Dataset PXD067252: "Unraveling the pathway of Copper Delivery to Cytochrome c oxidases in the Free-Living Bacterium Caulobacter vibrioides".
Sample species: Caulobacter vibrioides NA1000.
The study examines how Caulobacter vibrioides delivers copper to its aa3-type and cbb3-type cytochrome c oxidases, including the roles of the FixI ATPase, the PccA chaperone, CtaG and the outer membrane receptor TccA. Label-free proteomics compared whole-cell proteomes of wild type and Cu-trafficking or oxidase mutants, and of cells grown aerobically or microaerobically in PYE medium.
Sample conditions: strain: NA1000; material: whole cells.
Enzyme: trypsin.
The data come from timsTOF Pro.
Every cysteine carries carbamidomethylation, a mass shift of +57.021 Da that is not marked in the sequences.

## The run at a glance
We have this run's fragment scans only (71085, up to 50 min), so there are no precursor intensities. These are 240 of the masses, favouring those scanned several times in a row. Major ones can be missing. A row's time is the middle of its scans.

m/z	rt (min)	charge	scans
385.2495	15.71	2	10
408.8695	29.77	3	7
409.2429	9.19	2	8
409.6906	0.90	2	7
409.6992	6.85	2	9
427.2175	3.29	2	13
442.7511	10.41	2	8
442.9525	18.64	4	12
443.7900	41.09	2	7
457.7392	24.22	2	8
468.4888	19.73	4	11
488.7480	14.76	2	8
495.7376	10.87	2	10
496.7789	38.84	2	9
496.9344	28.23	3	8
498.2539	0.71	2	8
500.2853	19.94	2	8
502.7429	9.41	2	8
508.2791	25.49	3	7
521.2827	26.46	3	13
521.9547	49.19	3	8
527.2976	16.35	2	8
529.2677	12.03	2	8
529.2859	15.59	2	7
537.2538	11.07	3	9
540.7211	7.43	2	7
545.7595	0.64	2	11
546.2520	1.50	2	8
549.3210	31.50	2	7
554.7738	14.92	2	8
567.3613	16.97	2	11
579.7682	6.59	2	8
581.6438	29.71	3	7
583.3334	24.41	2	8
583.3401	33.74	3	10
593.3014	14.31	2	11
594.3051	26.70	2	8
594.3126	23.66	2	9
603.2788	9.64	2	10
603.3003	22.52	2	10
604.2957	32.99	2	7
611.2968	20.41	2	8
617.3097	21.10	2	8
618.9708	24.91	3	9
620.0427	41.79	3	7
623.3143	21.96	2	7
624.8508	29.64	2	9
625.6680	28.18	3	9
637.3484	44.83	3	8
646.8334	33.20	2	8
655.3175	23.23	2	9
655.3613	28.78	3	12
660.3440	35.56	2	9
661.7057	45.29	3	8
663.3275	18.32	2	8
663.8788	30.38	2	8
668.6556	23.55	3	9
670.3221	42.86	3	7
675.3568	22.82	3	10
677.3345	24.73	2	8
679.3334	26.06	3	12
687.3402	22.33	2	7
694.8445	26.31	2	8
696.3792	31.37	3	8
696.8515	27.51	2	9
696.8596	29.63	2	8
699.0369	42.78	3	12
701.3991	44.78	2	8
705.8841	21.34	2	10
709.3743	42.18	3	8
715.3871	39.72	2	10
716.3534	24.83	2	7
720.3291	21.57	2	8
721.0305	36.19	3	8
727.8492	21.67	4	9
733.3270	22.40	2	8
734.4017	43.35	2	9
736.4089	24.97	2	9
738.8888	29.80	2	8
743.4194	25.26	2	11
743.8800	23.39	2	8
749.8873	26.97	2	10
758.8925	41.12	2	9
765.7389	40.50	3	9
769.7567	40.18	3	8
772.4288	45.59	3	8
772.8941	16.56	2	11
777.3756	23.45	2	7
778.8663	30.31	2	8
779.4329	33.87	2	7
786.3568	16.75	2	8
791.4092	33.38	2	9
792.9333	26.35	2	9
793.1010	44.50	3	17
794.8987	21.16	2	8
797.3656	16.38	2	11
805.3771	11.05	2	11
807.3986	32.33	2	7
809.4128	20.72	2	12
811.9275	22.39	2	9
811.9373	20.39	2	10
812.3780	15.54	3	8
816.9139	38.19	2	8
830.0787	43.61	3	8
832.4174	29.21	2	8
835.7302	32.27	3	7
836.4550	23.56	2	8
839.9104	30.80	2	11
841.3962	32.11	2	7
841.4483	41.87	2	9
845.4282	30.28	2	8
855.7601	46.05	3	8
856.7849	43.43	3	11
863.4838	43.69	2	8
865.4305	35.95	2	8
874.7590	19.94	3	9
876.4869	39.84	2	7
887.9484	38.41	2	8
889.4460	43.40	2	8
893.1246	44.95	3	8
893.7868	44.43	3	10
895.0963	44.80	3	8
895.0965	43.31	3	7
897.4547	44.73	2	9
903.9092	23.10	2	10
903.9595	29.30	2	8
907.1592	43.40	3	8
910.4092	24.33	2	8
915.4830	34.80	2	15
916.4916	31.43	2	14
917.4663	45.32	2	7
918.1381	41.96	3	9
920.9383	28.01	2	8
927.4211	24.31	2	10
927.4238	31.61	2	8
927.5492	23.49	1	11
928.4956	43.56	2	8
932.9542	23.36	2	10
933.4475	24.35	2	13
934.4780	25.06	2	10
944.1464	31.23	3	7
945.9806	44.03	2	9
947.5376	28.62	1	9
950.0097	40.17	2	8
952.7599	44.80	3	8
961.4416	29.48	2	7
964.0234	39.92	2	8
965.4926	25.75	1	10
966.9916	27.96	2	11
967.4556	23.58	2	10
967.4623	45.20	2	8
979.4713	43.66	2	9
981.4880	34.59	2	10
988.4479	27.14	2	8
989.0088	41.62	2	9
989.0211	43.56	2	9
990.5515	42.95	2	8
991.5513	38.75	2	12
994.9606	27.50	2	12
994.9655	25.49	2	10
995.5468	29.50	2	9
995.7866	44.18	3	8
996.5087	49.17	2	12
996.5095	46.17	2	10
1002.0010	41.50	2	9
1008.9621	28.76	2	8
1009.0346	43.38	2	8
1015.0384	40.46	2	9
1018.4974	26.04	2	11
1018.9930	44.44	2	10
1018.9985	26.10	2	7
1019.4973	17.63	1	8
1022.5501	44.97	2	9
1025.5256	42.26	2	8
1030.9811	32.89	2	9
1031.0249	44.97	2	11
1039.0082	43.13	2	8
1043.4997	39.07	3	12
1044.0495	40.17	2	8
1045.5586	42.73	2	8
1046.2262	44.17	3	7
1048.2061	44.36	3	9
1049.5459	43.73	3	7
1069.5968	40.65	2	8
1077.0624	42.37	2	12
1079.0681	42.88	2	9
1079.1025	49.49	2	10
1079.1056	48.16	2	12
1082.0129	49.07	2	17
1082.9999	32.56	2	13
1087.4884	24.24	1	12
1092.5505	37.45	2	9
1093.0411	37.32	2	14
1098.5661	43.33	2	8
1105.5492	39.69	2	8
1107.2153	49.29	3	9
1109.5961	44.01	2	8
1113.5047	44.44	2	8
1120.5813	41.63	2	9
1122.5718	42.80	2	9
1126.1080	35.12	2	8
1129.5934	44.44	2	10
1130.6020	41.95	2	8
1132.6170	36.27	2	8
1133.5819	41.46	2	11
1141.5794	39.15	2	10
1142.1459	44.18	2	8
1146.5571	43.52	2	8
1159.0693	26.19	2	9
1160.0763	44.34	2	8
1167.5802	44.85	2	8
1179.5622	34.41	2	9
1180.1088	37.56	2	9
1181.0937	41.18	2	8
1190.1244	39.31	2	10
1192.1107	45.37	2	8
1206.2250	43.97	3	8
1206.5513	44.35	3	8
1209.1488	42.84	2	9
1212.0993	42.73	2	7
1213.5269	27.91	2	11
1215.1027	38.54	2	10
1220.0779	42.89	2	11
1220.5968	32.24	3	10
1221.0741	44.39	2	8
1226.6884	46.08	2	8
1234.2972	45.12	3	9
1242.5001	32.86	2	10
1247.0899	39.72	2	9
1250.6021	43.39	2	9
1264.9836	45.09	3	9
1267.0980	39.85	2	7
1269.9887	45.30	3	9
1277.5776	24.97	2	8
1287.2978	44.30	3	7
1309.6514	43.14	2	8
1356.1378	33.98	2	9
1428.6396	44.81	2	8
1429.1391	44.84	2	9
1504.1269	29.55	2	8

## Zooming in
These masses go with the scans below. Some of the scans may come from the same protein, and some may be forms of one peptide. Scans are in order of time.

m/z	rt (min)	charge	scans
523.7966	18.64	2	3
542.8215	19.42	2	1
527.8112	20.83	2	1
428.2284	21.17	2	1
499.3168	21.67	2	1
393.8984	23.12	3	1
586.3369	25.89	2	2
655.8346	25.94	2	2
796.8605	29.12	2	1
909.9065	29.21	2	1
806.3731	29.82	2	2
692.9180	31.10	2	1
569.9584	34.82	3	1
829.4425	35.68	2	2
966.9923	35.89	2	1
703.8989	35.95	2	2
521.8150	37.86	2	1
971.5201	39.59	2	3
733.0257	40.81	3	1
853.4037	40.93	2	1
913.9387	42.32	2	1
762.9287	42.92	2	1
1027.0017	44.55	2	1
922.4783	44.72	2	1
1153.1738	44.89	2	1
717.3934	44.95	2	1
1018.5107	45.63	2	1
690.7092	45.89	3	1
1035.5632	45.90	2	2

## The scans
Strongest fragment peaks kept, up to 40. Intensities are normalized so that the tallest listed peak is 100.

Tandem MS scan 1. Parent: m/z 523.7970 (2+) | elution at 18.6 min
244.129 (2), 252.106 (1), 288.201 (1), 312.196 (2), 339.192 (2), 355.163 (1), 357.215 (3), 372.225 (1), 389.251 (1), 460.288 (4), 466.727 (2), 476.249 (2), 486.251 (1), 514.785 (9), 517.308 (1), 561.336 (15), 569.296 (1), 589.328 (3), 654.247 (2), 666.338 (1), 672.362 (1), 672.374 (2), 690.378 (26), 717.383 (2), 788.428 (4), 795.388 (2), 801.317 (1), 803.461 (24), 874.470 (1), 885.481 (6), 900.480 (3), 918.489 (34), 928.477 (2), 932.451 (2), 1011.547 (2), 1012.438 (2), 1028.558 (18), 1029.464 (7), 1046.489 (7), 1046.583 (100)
Proposed sequence: KDIETATLR
Probability correct: 99%
Peaks accounted for:
  288.20 y2 +LR
  389.25 y3 +T
  460.29 y4 +A
  561.34 y5 +T
  690.38 y6 +E
  803.46 y7 +I
  918.49 y8 +D
  244.13 b2 +KD
  357.22 b3 +I
  486.25 b4 +E
  372.23 y3-17
  672.36 y6-18
  900.48 y8-18
  569.30 b5-18
  514.79 precursor-18^2
  1046.58 precursor
Apparently also in the isolation window: YPAQLSGGQK (2+, m/z 524.78): y5 476.25, y6 589.33, y8 788.43, y9 885.48

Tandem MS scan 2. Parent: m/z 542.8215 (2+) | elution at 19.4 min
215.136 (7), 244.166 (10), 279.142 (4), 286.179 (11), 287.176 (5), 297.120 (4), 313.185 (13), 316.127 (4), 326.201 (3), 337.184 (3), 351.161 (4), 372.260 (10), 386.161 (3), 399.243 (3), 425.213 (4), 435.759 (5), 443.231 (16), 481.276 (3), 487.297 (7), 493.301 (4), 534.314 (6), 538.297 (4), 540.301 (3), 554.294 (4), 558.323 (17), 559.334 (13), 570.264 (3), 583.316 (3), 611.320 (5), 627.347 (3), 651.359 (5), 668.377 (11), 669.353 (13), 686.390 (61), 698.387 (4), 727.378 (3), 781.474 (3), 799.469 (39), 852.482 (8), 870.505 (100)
Proposed sequence: TIALQADKPK
Probability correct: 99%
Peaks accounted for:
  244.17 y2 +PK
  372.26 y3 +K
  487.30 y4 +D
  558.32 y5 +A
  686.39 y6 +Q
  799.47 y7 +L
  870.51 y8 +A
  435.76 y8^2
  215.14 b2 +TI
  286.18 b3 +A
  668.38 y6-18
  669.35 y6-17
  852.48 y8-18
  534.31 precursor-17^2
  313.19 ALQ internal

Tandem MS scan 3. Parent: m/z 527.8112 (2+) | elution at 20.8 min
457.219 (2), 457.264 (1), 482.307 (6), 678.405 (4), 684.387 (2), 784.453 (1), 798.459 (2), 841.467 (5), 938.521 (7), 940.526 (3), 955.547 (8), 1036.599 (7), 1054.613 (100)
Proposed sequence: VPYGRPLPR
Probability correct: 90%
Peaks accounted for:
  482.31 y4
  955.55 y8
  678.41 y6-17
  841.47 y7-17
  938.52 y8-17
  1054.61 precursor
  684.39 PYGRPL internal

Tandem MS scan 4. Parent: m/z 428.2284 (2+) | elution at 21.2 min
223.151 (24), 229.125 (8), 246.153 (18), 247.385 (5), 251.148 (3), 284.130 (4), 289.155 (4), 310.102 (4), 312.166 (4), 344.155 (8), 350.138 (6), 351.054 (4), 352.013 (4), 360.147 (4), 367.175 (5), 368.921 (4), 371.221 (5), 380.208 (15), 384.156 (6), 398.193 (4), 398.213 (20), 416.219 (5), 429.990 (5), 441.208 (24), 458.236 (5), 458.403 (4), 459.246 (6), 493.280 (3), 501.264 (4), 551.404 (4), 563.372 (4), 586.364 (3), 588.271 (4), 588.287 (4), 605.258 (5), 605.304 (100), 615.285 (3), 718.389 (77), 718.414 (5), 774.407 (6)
Proposed sequence: HIFPDAR
Probability correct: 95%
Peaks accounted for:
  246.15 y2 +AR
  458.24 y4 +PD
  605.30 y5 +F
  718.39 y6 +I
  251.15 b2 +HI
  398.21 b3 +F
  344.16 y3-17
  441.21 y4-17
  588.27 y5-17
  380.21 b3-18
  223.15 a2

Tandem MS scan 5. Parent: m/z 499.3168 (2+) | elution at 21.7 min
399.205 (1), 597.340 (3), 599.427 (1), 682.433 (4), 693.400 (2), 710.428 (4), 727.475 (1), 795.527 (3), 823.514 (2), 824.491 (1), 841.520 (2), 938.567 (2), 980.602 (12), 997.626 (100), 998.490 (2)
Proposed sequence: RNQVVIIR
Probability correct: 90%
Peaks accounted for:
  599.43 y5
  727.48 y6 +Q
  841.52 y7 +N
  399.21 b3 +RNQ
  597.34 b5 +VV
  710.43 b6 +I
  823.51 b7 +I
  824.49 y7-17
  693.40 b6-17
  682.43 a6
  997.63 precursor

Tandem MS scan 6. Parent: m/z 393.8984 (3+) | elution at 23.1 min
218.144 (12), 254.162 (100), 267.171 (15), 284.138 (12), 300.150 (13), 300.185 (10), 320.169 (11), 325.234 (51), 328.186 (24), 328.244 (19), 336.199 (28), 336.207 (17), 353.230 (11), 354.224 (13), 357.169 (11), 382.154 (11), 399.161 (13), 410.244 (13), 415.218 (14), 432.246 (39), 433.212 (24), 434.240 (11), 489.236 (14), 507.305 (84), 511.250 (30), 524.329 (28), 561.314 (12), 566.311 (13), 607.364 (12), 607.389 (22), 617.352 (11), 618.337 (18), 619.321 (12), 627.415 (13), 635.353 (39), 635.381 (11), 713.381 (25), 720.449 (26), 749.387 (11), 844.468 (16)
Proposed sequence: PRVPGQIDVAK
Probability correct: 99%
Peaks accounted for:
  432.25 y4
  254.16 b2 +PR
  353.23 b3 +V
  507.31 b5 +PG
  415.22 y4-17
  713.38 y7-17
  336.21 b3-17
  617.35 b6-18
  618.34 b6-17
  325.23 a3
  328.19 IDV internal
  511.25 PGQID internal

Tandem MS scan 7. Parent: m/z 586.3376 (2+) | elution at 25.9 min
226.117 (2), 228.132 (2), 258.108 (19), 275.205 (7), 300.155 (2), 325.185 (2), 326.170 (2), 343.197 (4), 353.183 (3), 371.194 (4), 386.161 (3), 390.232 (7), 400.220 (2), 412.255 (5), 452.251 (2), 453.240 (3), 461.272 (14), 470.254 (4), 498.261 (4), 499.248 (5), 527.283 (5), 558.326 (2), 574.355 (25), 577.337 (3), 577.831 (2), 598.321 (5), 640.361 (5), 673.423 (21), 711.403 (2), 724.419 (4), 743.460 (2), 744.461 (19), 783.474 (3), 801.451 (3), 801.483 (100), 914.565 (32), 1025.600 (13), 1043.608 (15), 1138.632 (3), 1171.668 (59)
Proposed sequence: GAEIGAVLADKK
Probability correct: 99%
Peaks accounted for:
  275.21 y2 +KK
  390.23 y3 +D
  461.27 y4 +A
  574.36 y5 +L
  673.42 y6 +V
  744.46 y7 +A
  801.48 y8 +G
  914.57 y9 +I
  1043.61 y10 +E
  258.11 b3 +GAE
  371.19 b4 +I
  499.25 b6 +GA
  598.32 b7 +V
  711.40 b8 +L
  783.47 y8-18
  1025.60 y10-18
  353.18 b4-18
  343.20 a4
  577.34 precursor-18^2
  1171.67 precursor
  228.13 GAV internal
  300.16 EIG internal

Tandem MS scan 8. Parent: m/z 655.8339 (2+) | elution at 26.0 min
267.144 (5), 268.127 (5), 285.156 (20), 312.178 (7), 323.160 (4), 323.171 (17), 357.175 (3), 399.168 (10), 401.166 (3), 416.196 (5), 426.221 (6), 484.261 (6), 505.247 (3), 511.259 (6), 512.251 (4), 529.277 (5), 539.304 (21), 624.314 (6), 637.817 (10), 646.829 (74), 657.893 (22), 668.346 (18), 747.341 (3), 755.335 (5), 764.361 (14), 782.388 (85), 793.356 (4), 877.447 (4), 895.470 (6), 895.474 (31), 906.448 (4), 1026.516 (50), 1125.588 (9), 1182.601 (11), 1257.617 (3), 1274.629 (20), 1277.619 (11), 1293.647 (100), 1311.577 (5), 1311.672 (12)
Proposed sequence: QGVMINELNHR
Probability correct: 99%
Peaks accounted for:
  312.18 y2 +HR
  426.22 y3 +N
  539.30 y4 +L
  668.35 y5 +E
  782.39 y6 +N
  895.47 y7 +I
  1026.52 y8 +M
  1125.59 y9 +V
  1182.60 y10 +G
  285.16 b3 +QGV
  416.20 b4 +M
  529.28 b5 +I
  505.25 y8-17^2
  267.14 b3-18
  268.13 b3-17
  399.17 b4-17
  512.25 b5-17
  755.34 b7-17
  646.83 precursor-18^2
  357.18 INE internal

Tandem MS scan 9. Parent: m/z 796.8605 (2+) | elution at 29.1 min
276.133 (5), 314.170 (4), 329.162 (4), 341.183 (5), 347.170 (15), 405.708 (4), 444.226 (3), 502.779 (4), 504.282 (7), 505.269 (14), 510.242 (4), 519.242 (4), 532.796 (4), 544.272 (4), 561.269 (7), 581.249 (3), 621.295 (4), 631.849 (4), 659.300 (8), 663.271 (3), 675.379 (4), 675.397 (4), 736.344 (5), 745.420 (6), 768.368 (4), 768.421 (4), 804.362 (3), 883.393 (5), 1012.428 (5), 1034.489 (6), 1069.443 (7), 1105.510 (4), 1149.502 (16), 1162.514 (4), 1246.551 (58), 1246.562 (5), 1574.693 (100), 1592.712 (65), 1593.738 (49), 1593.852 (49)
Proposed sequence: QFAPHEDFDAYPR
Probability correct: 99%
Peaks accounted for:
  621.30 y5
  768.37 y6 +F
  883.39 y7 +D
  1012.43 y8 +E
  1149.50 y9 +H
  1246.55 y10 +P
  659.30 y11^2 +A
  276.13 b2 +QF
  347.17 b3 +A
  444.23 b4 +P
  329.16 b3-18
  1069.44 b9-18
  1592.71 precursor

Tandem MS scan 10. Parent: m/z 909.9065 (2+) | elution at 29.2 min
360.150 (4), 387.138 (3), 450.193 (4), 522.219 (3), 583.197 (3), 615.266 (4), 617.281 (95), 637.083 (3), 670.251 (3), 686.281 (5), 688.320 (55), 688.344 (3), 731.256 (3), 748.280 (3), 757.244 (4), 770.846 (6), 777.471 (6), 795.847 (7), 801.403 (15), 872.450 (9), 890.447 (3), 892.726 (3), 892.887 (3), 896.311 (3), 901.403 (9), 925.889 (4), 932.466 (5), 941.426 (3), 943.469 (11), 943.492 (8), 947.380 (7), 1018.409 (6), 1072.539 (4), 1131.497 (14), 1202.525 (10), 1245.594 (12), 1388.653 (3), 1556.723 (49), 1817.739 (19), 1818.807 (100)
Proposed sequence: FDPDGDTQAALAPACNR
Probability correct: 99%
Peaks accounted for:
  617.28 y5
  688.32 y6 +A
  801.40 y7 +L
  872.45 y8 +A
  943.47 y9 +A
  1556.72 y15
  360.15 b3 +FDP
  748.28 b7
  947.38 b9 +QA
  1018.41 b10 +A
  1131.50 b11 +L
  1202.53 b12 +A
  901.40 precursor-17^2
  1818.81 precursor

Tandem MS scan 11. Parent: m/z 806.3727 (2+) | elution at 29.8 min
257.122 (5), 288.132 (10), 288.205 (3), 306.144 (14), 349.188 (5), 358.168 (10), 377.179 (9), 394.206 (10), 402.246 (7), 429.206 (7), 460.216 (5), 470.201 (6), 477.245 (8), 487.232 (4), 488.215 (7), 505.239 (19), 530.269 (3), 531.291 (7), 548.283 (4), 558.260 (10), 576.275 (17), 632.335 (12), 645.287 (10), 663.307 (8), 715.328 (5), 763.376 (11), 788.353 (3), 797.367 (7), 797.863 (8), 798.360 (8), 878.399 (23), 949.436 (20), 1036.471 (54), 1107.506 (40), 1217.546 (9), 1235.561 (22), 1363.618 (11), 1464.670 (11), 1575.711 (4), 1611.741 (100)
Proposed sequence: FTGAQASADMTENLR
Probability correct: 99%
Peaks accounted for:
  288.21 y2 +LR
  402.25 y3 +N
  531.29 y4 +E
  632.34 y5 +T
  763.38 y6 +M
  878.40 y7 +D
  949.44 y8 +A
  1036.47 y9 +S
  1107.51 y10 +A
  1235.56 y11 +Q
  1363.62 y13 +GA
  1464.67 y14 +T
  306.14 b3 +FTG
  377.18 b4 +A
  505.24 b5 +Q
  576.28 b6 +A
  663.31 b7 +S
  1217.55 y11-18
  288.13 b3-18
  487.23 b5-18
  488.22 b5-17
  558.26 b6-18
  349.19 a4
  477.25 a5
  548.28 a6
  797.37 precursor-18^2
  797.86 precursor-17^2
  1611.74 precursor
  257.12 GAQ internal
  358.17 TGAQ internal
  798.36 precursor-17^2 M+1

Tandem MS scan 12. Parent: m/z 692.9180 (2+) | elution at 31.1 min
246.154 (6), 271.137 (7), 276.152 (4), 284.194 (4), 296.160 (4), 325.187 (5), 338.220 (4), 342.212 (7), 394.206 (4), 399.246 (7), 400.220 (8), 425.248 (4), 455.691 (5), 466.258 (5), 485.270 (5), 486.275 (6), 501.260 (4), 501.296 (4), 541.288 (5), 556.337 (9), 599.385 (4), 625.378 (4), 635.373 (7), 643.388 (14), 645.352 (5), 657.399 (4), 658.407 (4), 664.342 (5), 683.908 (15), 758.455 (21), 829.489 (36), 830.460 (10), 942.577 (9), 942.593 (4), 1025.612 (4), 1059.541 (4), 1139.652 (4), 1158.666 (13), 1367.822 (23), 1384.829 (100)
Proposed sequence: VKNTLATVQALAR
Probability correct: 99%
Peaks accounted for:
  246.15 y2 +AR
  657.40 y6
  758.46 y7 +T
  829.49 y8 +A
  942.58 y9 +L
  643.39 y12^2 +KNT
  342.21 b3 +VKN
  556.34 b5 +TL
  1025.61 y10-18
  1139.65 y11-18
  325.19 b3-17
  425.25 b4-18
  683.91 precursor-18^2
  1384.83 precursor
  400.22 NTLA internal

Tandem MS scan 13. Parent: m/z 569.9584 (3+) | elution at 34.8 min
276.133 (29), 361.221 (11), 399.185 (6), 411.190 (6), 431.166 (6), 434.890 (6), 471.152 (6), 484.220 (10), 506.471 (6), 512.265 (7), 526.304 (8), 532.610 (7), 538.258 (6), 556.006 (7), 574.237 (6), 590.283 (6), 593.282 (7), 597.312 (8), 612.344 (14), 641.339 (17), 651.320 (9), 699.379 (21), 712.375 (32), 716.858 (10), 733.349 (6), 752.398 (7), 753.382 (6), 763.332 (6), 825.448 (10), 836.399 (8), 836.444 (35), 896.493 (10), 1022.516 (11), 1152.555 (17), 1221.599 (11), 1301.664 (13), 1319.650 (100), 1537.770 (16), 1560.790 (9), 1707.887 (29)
Proposed sequence: FGALPAEWHSGVSPPR
Probability correct: 99%
Peaks accounted for:
  612.34 y6
  699.38 y7 +S
  836.44 y8 +H
  1022.52 y9 +W
  1319.65 y12 +PAE
  716.86 y13^2 +L
  752.40 y14^2 +A
  1560.79 y15 +G
  276.13 b3 +FGA
  651.32 y12-18^2
  484.22 PAEW internal

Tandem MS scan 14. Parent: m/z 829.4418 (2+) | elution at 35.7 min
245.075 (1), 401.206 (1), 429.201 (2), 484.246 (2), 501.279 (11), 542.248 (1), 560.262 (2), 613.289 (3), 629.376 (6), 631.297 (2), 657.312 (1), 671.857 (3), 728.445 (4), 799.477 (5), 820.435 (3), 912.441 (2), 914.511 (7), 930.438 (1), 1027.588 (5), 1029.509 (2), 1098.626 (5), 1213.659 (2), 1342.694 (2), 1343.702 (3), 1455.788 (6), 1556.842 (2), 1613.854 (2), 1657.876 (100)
Proposed sequence: TTIEDALDAVKPTQR
Probability correct: 99%
Peaks accounted for:
  501.28 y4
  629.38 y5 +K
  728.45 y6 +V
  799.48 y7 +A
  914.51 y8 +D
  1027.59 y9 +L
  1098.63 y10 +A
  1213.66 y11 +D
  1342.69 y12 +E
  671.86 y12^2
  1455.79 y13 +I
  1556.84 y14 +T
  560.26 b5
  631.30 b6 +A
  930.44 b9 +LDA
  1029.51 b10 +V
  484.25 y4-17
  542.25 b5-18
  613.29 b6-18
  912.44 b9-18
  820.44 precursor-18^2
  1657.88 precursor
  429.20 IEDA internal
  1343.70 y12 M+1

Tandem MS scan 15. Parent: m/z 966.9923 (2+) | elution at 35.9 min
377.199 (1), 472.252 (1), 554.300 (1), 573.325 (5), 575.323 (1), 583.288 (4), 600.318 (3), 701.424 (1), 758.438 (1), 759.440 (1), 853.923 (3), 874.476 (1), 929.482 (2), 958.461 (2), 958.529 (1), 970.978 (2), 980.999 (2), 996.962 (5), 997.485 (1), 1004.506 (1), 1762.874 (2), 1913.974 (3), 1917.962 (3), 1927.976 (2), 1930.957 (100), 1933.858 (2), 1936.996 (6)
Proposed sequence: unknown

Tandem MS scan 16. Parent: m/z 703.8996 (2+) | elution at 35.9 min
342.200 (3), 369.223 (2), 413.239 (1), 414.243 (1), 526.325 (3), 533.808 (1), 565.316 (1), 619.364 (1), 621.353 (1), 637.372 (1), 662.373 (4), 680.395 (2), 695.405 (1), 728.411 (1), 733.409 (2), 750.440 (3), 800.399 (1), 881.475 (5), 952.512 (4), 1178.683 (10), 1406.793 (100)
Proposed sequence: LDLIAMAPGRPPR
Probability correct: 99%
Peaks accounted for:
  369.22 y3 +PPR
  750.44 y7
  881.48 y8 +M
  952.51 y9 +A
  1178.68 y11 +LI
  342.20 b3 +LDL
  526.33 b5 +IA
  728.41 b7 +MA
  565.32 y5-17
  662.37 y6-17
  733.41 y7-17
  1406.79 precursor
  413.24 DLIA internal

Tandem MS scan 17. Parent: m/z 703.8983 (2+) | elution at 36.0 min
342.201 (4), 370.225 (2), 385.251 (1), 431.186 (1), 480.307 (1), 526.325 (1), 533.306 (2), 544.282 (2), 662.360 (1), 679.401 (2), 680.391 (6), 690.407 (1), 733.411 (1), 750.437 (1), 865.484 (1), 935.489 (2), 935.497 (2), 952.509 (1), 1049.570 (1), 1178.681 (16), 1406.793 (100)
Same precursor as scan 16 and at about the same time. The peaks in common include that scan's b3, b5, y7, y9 and y11.
Proposed sequence: LDLIAMAPGRPPR
Probability correct: 99%
Peaks accounted for:
  679.40 y6
  750.44 y7 +A
  952.51 y9 +AM
  533.31 y10^2 +I
  1178.68 y11 +L
  342.20 b3 +LDL
  526.33 b5 +IA
  733.41 y7-17
  935.49 y9-17
  1406.79 precursor

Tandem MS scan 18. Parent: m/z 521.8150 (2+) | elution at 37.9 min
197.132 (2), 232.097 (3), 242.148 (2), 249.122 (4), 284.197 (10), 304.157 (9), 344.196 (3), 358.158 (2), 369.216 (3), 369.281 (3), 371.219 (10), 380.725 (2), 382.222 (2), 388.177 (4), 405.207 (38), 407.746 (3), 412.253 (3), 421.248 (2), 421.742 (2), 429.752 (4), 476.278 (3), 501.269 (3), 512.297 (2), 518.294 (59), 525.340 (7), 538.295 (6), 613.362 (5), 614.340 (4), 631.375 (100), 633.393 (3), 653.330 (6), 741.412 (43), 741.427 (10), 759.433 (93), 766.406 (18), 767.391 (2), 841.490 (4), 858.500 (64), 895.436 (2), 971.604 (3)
Proposed sequence: ALVQLLTER
Probability correct: 99%
Peaks accounted for:
  304.16 y2 +ER
  405.21 y3 +T
  518.29 y4 +L
  631.38 y5 +L
  759.43 y6 +Q
  858.50 y7 +V
  429.75 y7^2
  971.60 y8 +L
  284.20 b3 +ALV
  412.25 b4 +Q
  525.34 b5 +L
  388.18 y3-17
  501.27 y4-17
  613.36 y5-18
  614.34 y5-17
  741.43 y6-18
  371.22 y6-18^2
  841.49 y7-17
  421.25 y7-17^2
  242.15 QL internal

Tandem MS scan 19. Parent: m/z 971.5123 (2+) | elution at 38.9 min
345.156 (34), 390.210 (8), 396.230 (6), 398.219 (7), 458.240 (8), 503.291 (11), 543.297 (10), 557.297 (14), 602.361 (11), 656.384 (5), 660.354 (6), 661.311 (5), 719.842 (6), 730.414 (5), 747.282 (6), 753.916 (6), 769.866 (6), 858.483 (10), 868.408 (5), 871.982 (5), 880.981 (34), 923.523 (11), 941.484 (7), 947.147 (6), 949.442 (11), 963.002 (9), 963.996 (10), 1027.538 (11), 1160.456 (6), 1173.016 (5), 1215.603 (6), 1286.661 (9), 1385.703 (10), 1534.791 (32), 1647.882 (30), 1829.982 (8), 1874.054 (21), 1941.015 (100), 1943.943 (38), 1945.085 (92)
Proposed sequence: TGWIVVADANGQQVLNTR
Probability correct: 99%
Peaks accounted for:
  390.21 y3 +NTR
  503.29 y4 +L
  602.36 y5 +V
  730.41 y6 +Q
  858.48 y7 +Q
  1215.60 y11
  1286.66 y12 +A
  1385.70 y13 +V
  345.16 b3 +TGW
  458.24 b4 +I
  656.38 b6 +VV
  1027.54 b10
  1534.79 b15-18
  963.00 precursor-17^2

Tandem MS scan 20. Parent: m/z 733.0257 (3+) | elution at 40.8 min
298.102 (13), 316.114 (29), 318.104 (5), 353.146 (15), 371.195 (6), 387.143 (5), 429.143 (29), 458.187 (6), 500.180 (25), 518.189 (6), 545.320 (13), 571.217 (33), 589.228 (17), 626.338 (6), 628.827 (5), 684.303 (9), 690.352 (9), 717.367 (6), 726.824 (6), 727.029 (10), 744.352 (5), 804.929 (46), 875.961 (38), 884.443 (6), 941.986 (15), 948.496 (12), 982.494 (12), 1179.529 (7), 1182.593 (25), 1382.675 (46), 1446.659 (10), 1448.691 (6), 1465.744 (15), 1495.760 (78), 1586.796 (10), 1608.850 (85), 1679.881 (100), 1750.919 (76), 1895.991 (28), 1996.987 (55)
Proposed sequence: EADMAALIEASLGAHGDRVDR
Probability correct: 99%
Peaks accounted for:
  545.32 y4
  717.37 y6 +GD
  982.49 y9 +GAH
  1182.59 y11 +SL
  1382.68 y13 +EA
  1495.76 y14 +I
  1608.85 y15 +L
  804.93 y15^2
  1679.88 y16 +A
  1750.92 y17 +A
  875.96 y17^2
  1996.99 y19 +DM
  316.11 b3 +EAD
  518.19 b5 +MA
  589.23 b6 +A
  298.10 b3-18
  429.14 b4-18
  500.18 b5-18
  571.22 b6-18
  684.30 b7-18
  727.03 precursor-18^3

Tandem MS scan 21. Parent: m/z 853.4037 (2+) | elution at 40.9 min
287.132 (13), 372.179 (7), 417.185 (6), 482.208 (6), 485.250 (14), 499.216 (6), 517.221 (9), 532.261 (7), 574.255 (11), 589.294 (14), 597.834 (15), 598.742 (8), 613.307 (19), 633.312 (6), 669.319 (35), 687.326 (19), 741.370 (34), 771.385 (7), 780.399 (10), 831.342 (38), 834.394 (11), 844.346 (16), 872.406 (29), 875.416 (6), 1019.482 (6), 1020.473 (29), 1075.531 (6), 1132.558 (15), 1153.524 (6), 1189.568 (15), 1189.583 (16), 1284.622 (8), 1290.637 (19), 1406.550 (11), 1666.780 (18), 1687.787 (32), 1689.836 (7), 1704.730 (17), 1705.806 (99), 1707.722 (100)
Proposed sequence: SGAAETGLFMQQYFR
Probability correct: 99%
Peaks accounted for:
  485.25 y3 +YFR
  613.31 y4 +Q
  741.37 y5 +Q
  872.41 y6 +M
  1019.48 y7 +F
  1132.56 y8 +L
  1189.58 y9 +G
  1290.64 y10 +T
  287.13 b4
  517.22 b6 +ET
  574.26 b7 +G
  687.33 b8 +L
  834.39 b9 +F
  499.22 b6-18
  669.32 b8-18
  1705.81 precursor

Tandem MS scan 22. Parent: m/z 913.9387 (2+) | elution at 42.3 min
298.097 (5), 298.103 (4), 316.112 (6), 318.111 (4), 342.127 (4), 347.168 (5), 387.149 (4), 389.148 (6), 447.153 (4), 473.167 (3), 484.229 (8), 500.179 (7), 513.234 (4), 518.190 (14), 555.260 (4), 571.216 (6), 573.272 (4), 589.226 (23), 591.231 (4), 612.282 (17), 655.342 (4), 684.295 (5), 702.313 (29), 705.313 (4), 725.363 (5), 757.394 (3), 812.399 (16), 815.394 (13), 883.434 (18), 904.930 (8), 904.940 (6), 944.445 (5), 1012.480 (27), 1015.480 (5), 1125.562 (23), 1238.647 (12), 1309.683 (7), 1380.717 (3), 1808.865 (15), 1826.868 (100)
Compared with scan 20, this peptide measures about 370.19 Da lighter. The peaks in common include that scan's b3, b5 and b6. Moved by the same mass: scan 20's y6 to 347.17 (y3 here), y11 to 812.40 (y8 here), y13 to 1012.48 (y10 here), y14 to 1125.56 (y11 here), y15 to 1238.65 (y12 here).
Proposed sequence: EADMAALIEASLGAHGDR
Probability correct: 99%
Peaks accounted for:
  347.17 y3 +GDR
  484.23 y4 +H
  555.26 y5 +A
  612.28 y6 +G
  725.36 y7 +L
  812.40 y8 +S
  883.43 y9 +A
  1012.48 y10 +E
  1125.56 y11 +I
  1238.65 y12 +L
  1309.68 y13 +A
  655.34 y13^2
  1380.72 y14 +A
  316.11 b3 +EAD
  447.15 b4 +M
  518.19 b5 +A
  589.23 b6 +A
  702.31 b7 +L
  815.39 b8 +I
  944.45 b9 +E
  1015.48 b10 +A
  298.10 b3-18
  500.18 b5-18
  571.22 b6-18
  684.30 b7-18
  904.93 precursor-18^2
  1826.87 precursor
  318.11 ADM internal
  389.15 ADMA internal

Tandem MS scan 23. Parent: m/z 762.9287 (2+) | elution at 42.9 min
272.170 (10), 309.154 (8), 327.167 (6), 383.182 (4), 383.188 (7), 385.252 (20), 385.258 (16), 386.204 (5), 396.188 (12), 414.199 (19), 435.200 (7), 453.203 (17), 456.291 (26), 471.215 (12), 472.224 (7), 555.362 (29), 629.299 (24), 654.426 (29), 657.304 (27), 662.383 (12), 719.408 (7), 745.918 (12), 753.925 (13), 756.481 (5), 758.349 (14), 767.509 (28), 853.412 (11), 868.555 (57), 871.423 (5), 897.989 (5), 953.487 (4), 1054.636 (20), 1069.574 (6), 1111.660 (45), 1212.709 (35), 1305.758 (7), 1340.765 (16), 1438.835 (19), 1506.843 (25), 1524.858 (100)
Proposed sequence: SPQTGWTLVVAIPR
Probability correct: 99%
Peaks accounted for:
  272.17 y2 +PR
  385.26 y3 +I
  456.29 y4 +A
  555.36 y5 +V
  654.43 y6 +V
  767.51 y7 +L
  868.56 y8 +T
  1054.64 y9 +W
  1111.66 y10 +G
  1212.71 y11 +T
  1340.77 y12 +Q
  719.41 y13^2 +P
  414.20 b4
  471.22 b5 +G
  657.30 b6 +W
  758.35 b7 +T
  871.42 b8 +L
  1069.57 b10 +VV
  662.38 y12-17^2
  396.19 b4-18
  453.20 b5-18
  853.41 b8-18
  953.49 b9-17
  386.20 a4
  629.30 a6
  753.93 precursor-18^2
  1524.86 precursor
  309.15 PQT-18 internal
  327.17 PQT internal

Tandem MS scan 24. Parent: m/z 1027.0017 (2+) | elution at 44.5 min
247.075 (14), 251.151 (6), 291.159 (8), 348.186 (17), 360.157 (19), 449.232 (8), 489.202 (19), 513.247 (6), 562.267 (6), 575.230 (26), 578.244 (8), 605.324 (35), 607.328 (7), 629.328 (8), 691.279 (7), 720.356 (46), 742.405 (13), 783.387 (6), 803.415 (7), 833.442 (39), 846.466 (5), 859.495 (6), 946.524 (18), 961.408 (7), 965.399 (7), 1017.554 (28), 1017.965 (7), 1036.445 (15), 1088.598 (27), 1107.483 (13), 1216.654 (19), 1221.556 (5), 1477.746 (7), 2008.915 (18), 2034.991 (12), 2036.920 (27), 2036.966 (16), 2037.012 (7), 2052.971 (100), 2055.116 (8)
Proposed sequence: DMLESGGFQAALLDGVTGSGK
Probability correct: 99%
Peaks accounted for:
  348.19 y4
  449.23 y5 +T
  605.32 y7 +GV
  720.36 y8 +D
  833.44 y9 +L
  946.52 y10 +L
  1017.55 y11 +A
  1088.60 y12 +A
  1216.65 y13 +Q
  1477.75 y16 +GGF
  247.08 b2 +DM
  360.16 b3 +L
  489.20 b4 +E
  965.40 b9
  1036.45 b10 +A
  1107.48 b11 +A

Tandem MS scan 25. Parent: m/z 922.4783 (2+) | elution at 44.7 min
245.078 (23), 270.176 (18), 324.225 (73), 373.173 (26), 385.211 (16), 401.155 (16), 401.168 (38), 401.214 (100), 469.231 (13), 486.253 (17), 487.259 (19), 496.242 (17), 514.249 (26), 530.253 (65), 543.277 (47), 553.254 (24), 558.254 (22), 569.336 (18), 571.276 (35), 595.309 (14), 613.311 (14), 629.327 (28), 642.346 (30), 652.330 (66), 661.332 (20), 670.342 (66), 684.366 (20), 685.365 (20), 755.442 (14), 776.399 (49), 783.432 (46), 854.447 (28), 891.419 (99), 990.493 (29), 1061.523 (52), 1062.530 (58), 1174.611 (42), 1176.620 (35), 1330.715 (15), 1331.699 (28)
Proposed sequence: GLVDEGVLAVDFVEPER
Probability correct: 99%
Peaks accounted for:
  401.21 y3 +PER
  530.25 y4 +E
  629.33 y5 +V
  776.40 y6 +F
  891.42 y7 +D
  990.49 y8 +V
  1061.52 y9 +A
  1174.61 y10 +L
  1330.72 y12 +GV
  270.18 b3 +GLV
  385.21 b4 +D
  514.25 b5 +E
  571.28 b6 +G
  670.34 b7 +V
  783.43 b8 +L
  854.45 b9 +A
  496.24 b5-18
  553.25 b6-18
  652.33 b7-18
  486.25 a5
  543.28 a6
  642.35 a7
  245.08 DE internal
  401.17 VDEG internal
  1062.53 y9 M+1

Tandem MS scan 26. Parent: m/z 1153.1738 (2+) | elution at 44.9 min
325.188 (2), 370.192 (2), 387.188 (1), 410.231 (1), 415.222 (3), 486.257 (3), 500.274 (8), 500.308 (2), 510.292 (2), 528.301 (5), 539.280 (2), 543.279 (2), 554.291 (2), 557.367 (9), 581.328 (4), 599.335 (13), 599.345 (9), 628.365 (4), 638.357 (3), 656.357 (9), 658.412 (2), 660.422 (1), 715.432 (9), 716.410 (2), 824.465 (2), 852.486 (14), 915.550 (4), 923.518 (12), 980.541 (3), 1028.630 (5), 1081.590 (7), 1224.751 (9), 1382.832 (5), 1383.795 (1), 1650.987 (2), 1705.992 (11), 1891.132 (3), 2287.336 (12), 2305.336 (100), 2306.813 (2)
Proposed sequence: VSDLLAGPVAGTPVITVGTPITVK
Probability correct: 99%
Peaks accounted for:
  557.37 y5
  658.41 y6 +T
  715.43 y7 +G
  915.55 y9 +TV
  1028.63 y10 +I
  1224.75 y12 +PV
  1382.83 y14 +GT
  1891.13 y20
  415.22 b4
  528.30 b5 +L
  599.34 b6 +A
  656.36 b7 +G
  852.49 b9 +PV
  923.52 b10 +A
  980.54 b11 +G
  1081.59 b12 +T
  510.29 b5-18
  581.33 b6-18
  638.36 b7-18
  500.31 a5
  628.37 a7
  2305.34 precursor
  325.19 AGPV internal

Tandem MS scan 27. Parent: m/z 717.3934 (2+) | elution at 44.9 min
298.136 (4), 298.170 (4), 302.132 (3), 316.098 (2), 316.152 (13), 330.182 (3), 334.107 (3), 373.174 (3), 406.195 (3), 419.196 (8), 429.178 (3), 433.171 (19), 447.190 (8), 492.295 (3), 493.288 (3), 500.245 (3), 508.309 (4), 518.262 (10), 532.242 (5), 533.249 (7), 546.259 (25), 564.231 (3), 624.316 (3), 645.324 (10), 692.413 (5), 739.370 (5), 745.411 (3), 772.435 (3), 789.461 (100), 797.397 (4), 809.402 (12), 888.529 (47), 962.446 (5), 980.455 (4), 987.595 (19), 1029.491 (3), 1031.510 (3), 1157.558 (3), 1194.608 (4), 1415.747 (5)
Proposed sequence: IDSMVVPTVLFGR
Probability correct: 99%
Peaks accounted for:
  492.30 y4
  692.41 y6 +TV
  789.46 y7 +P
  888.53 y8 +V
  987.60 y9 +V
  316.15 b3 +IDS
  447.19 b4 +M
  546.26 b5 +V
  645.32 b6 +V
  772.44 y7-17
  298.14 b3-18
  429.18 b4-18
  419.20 a4
  518.26 a5
  316.10 DSM-18 internal
  330.18 MVV internal
  334.11 DSM internal
  433.17 DSMV internal
Apparently also in the isolation window: EYVGHGHTVIVQSGAGLGAGYADDVYVK (4+, m/z 716.35): y4 508.31, y7 809.40, b9 980.46, y9 1029.49

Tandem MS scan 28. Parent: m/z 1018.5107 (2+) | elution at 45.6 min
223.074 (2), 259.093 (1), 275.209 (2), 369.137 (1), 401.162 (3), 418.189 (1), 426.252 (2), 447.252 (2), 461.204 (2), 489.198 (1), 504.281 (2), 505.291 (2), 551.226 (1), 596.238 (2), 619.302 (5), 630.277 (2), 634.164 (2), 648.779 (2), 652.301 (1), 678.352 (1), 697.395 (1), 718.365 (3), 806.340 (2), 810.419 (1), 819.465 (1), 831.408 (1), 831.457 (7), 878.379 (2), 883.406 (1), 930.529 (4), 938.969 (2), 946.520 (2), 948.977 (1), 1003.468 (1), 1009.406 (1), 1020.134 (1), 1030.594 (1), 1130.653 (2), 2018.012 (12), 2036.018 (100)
Proposed sequence: no peptide assigned

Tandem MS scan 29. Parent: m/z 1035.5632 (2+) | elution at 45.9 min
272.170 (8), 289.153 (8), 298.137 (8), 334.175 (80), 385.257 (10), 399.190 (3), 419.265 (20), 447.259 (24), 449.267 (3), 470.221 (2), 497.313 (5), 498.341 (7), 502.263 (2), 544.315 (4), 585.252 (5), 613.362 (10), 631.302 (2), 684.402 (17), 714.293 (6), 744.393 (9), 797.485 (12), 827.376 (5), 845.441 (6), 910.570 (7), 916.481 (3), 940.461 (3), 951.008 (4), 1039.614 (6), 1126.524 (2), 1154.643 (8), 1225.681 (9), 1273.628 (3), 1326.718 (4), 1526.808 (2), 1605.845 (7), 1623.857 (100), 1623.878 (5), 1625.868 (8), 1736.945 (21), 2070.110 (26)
Proposed sequence: GLYIPAETADEIIADLIPR
Probability correct: 99%
Peaks accounted for:
  272.17 y2 +PR
  385.26 y3 +I
  498.34 y4 +L
  613.36 y5 +D
  684.40 y6 +A
  797.49 y7 +I
  910.57 y8 +I
  1039.61 y9 +E
  1154.64 y10 +D
  1225.68 y11 +A
  1326.72 y12 +T
  1526.81 y14 +AE
  1623.86 y15 +P
  1736.95 y16 +I
  334.18 b3 +GLY
  447.26 b4 +I
  544.32 b5 +P
  744.39 b7 +AE
  845.44 b8 +T
  916.48 b9 +A
  1273.63 b12 +DEI
  1605.85 y15-18
  419.27 a4
  2070.11 precursor
  399.19 PAET internal
  470.22 PAETA internal
  585.25 PAETAD internal

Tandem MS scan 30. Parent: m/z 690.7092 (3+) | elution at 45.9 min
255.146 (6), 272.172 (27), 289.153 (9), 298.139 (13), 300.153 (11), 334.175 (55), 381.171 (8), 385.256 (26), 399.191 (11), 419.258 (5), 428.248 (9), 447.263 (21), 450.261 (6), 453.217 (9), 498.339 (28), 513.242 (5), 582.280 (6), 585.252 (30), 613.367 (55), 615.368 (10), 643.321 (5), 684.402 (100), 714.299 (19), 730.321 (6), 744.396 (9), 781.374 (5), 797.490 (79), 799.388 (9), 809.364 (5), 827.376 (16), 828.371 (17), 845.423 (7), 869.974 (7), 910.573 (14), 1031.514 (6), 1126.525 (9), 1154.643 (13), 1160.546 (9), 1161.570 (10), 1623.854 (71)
Proposed sequence: GLYIAPETADEIIADLIPR
Probability correct: 80%
Lower-ranked matches: GLYIPAETADEIIADLIPR, 5%
Fragments explained for the first candidate:
  272.17 y2 +PR
  385.26 y3 +I
  498.34 y4 +L
  613.37 y5 +D
  684.40 y6 +A
  797.49 y7 +I
  910.57 y8 +I
  1154.64 y10 +DE
  1623.85 y15
  334.18 b3 +GLY
  447.26 b4 +I
  744.40 b7 +APE
  1031.51 b10 +TAD
  1160.55 b11 +E
  255.15 y2-17
  298.14 APE internal

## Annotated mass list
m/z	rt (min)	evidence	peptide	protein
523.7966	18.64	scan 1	KDIETATLR	Uncharacterized protein (A0A0H3C6N9)
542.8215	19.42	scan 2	TIALQADKPK	pulF
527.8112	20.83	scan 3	VPYGRPLPR	histidine kinase (A0A0H3CB64)
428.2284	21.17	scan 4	HIFPDAR	priA
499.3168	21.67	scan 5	RNQVVIIR	hfsD
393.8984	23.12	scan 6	PRVPGQIDVAK	TetR-family transcriptional regulator (A0A0H3CE71)
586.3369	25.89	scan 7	GAEIGAVLADKK	pyridoxal kinase (A0A0H3C5I0)
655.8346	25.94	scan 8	QGVMINELNHR	histidine kinase (A0A0H3CB64)
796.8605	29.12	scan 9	QFAPHEDFDAYPR	panC
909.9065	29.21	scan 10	FDPDGDTQAALAPACNR	TIR-like nucleotide binding protein (A0A0H3CAQ2)
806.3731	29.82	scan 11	FTGAQASADMTENLR	histidine kinase (A0A0H3CB64)
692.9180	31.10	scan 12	VKNTLATVQALAR	histidine kinase (A0A0H3CB64)
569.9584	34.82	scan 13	FGALPAEWHSGVSPPR	priA
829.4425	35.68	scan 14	TTIEDALDAVKPTQR	CCNA_00142
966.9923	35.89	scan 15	unlabelled	-
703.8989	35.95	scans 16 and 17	LDLIAMAPGRPPR	CCNA_00142
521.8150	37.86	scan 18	ALVQLLTER	chorismate mutase (A0A0H3C6N4)
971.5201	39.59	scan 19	TGWIVVADANGQQVLNTR	histidine kinase (A0A0H3CB64)
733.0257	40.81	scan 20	EADMAALIEASLGAHGDRVDR	histidine kinase (A0A0H3CB64)
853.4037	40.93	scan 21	SGAAETGLFMQQYFR	hfsD
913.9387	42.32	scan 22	EADMAALIEASLGAHGDR	histidine kinase (A0A0H3CB64)
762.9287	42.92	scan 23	SPQTGWTLVVAIPR	histidine kinase (A0A0H3CB64)
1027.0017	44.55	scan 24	DMLESGGFQAALLDGVTGSGK	priA
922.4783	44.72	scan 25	GLVDEGVLAVDFVEPER	priA
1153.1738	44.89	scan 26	VSDLLAGPVAGTPVITVGTPITVK	histidine kinase (A0A0H3CB64)
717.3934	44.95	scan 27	IDSMVVPTVLFGR	pyridoxal kinase (A0A0H3C5I0)
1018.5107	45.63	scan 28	unlabelled	-
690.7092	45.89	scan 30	GLYIAPETADEIIADLIPR (uncertain)	-
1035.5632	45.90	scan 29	GLYIPAETADEIIADLIPR	pyridoxal kinase (A0A0H3C5I0)

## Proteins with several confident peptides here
- Scans 3, 8, 11, 12, 19, 20, 22, 23 and 26: 9 peptides of histidine kinase (CCNA_03003, A0A0H3CB64). These scans cover residues 107-133, 151-174, 223-237, 261-274, 362-385 and 420-440 of its 556 residues.
- Scans 4, 13, 24 and 25: 4 peptides of Replication restart protein PriA (priA, A0A0H3C3D4). These scans cover residues 156-172, 199-219, 259-274 and 493-499 of its 719 residues.
- Scans 5 and 21: 2 peptides of Polysaccharide secretin protein hfsD (hfsD, A0A0H3C9A5). These scans cover residues 169-176 and 216-230 of its 246 residues.
- Scans 7, 27 and 29: 3 peptides of pyridoxal kinase (CCNA_00256, A0A0H3C5I0). These scans cover residues 30-42, 127-145 and 189-200 of its 283 residues.
- Scans 14, 16 and 17: 2 peptides of UPF0102 protein CCNA_00142 (CCNA_00142, B8GXN3). These scans cover residues 66-80 and 104-116 of its 125 residues.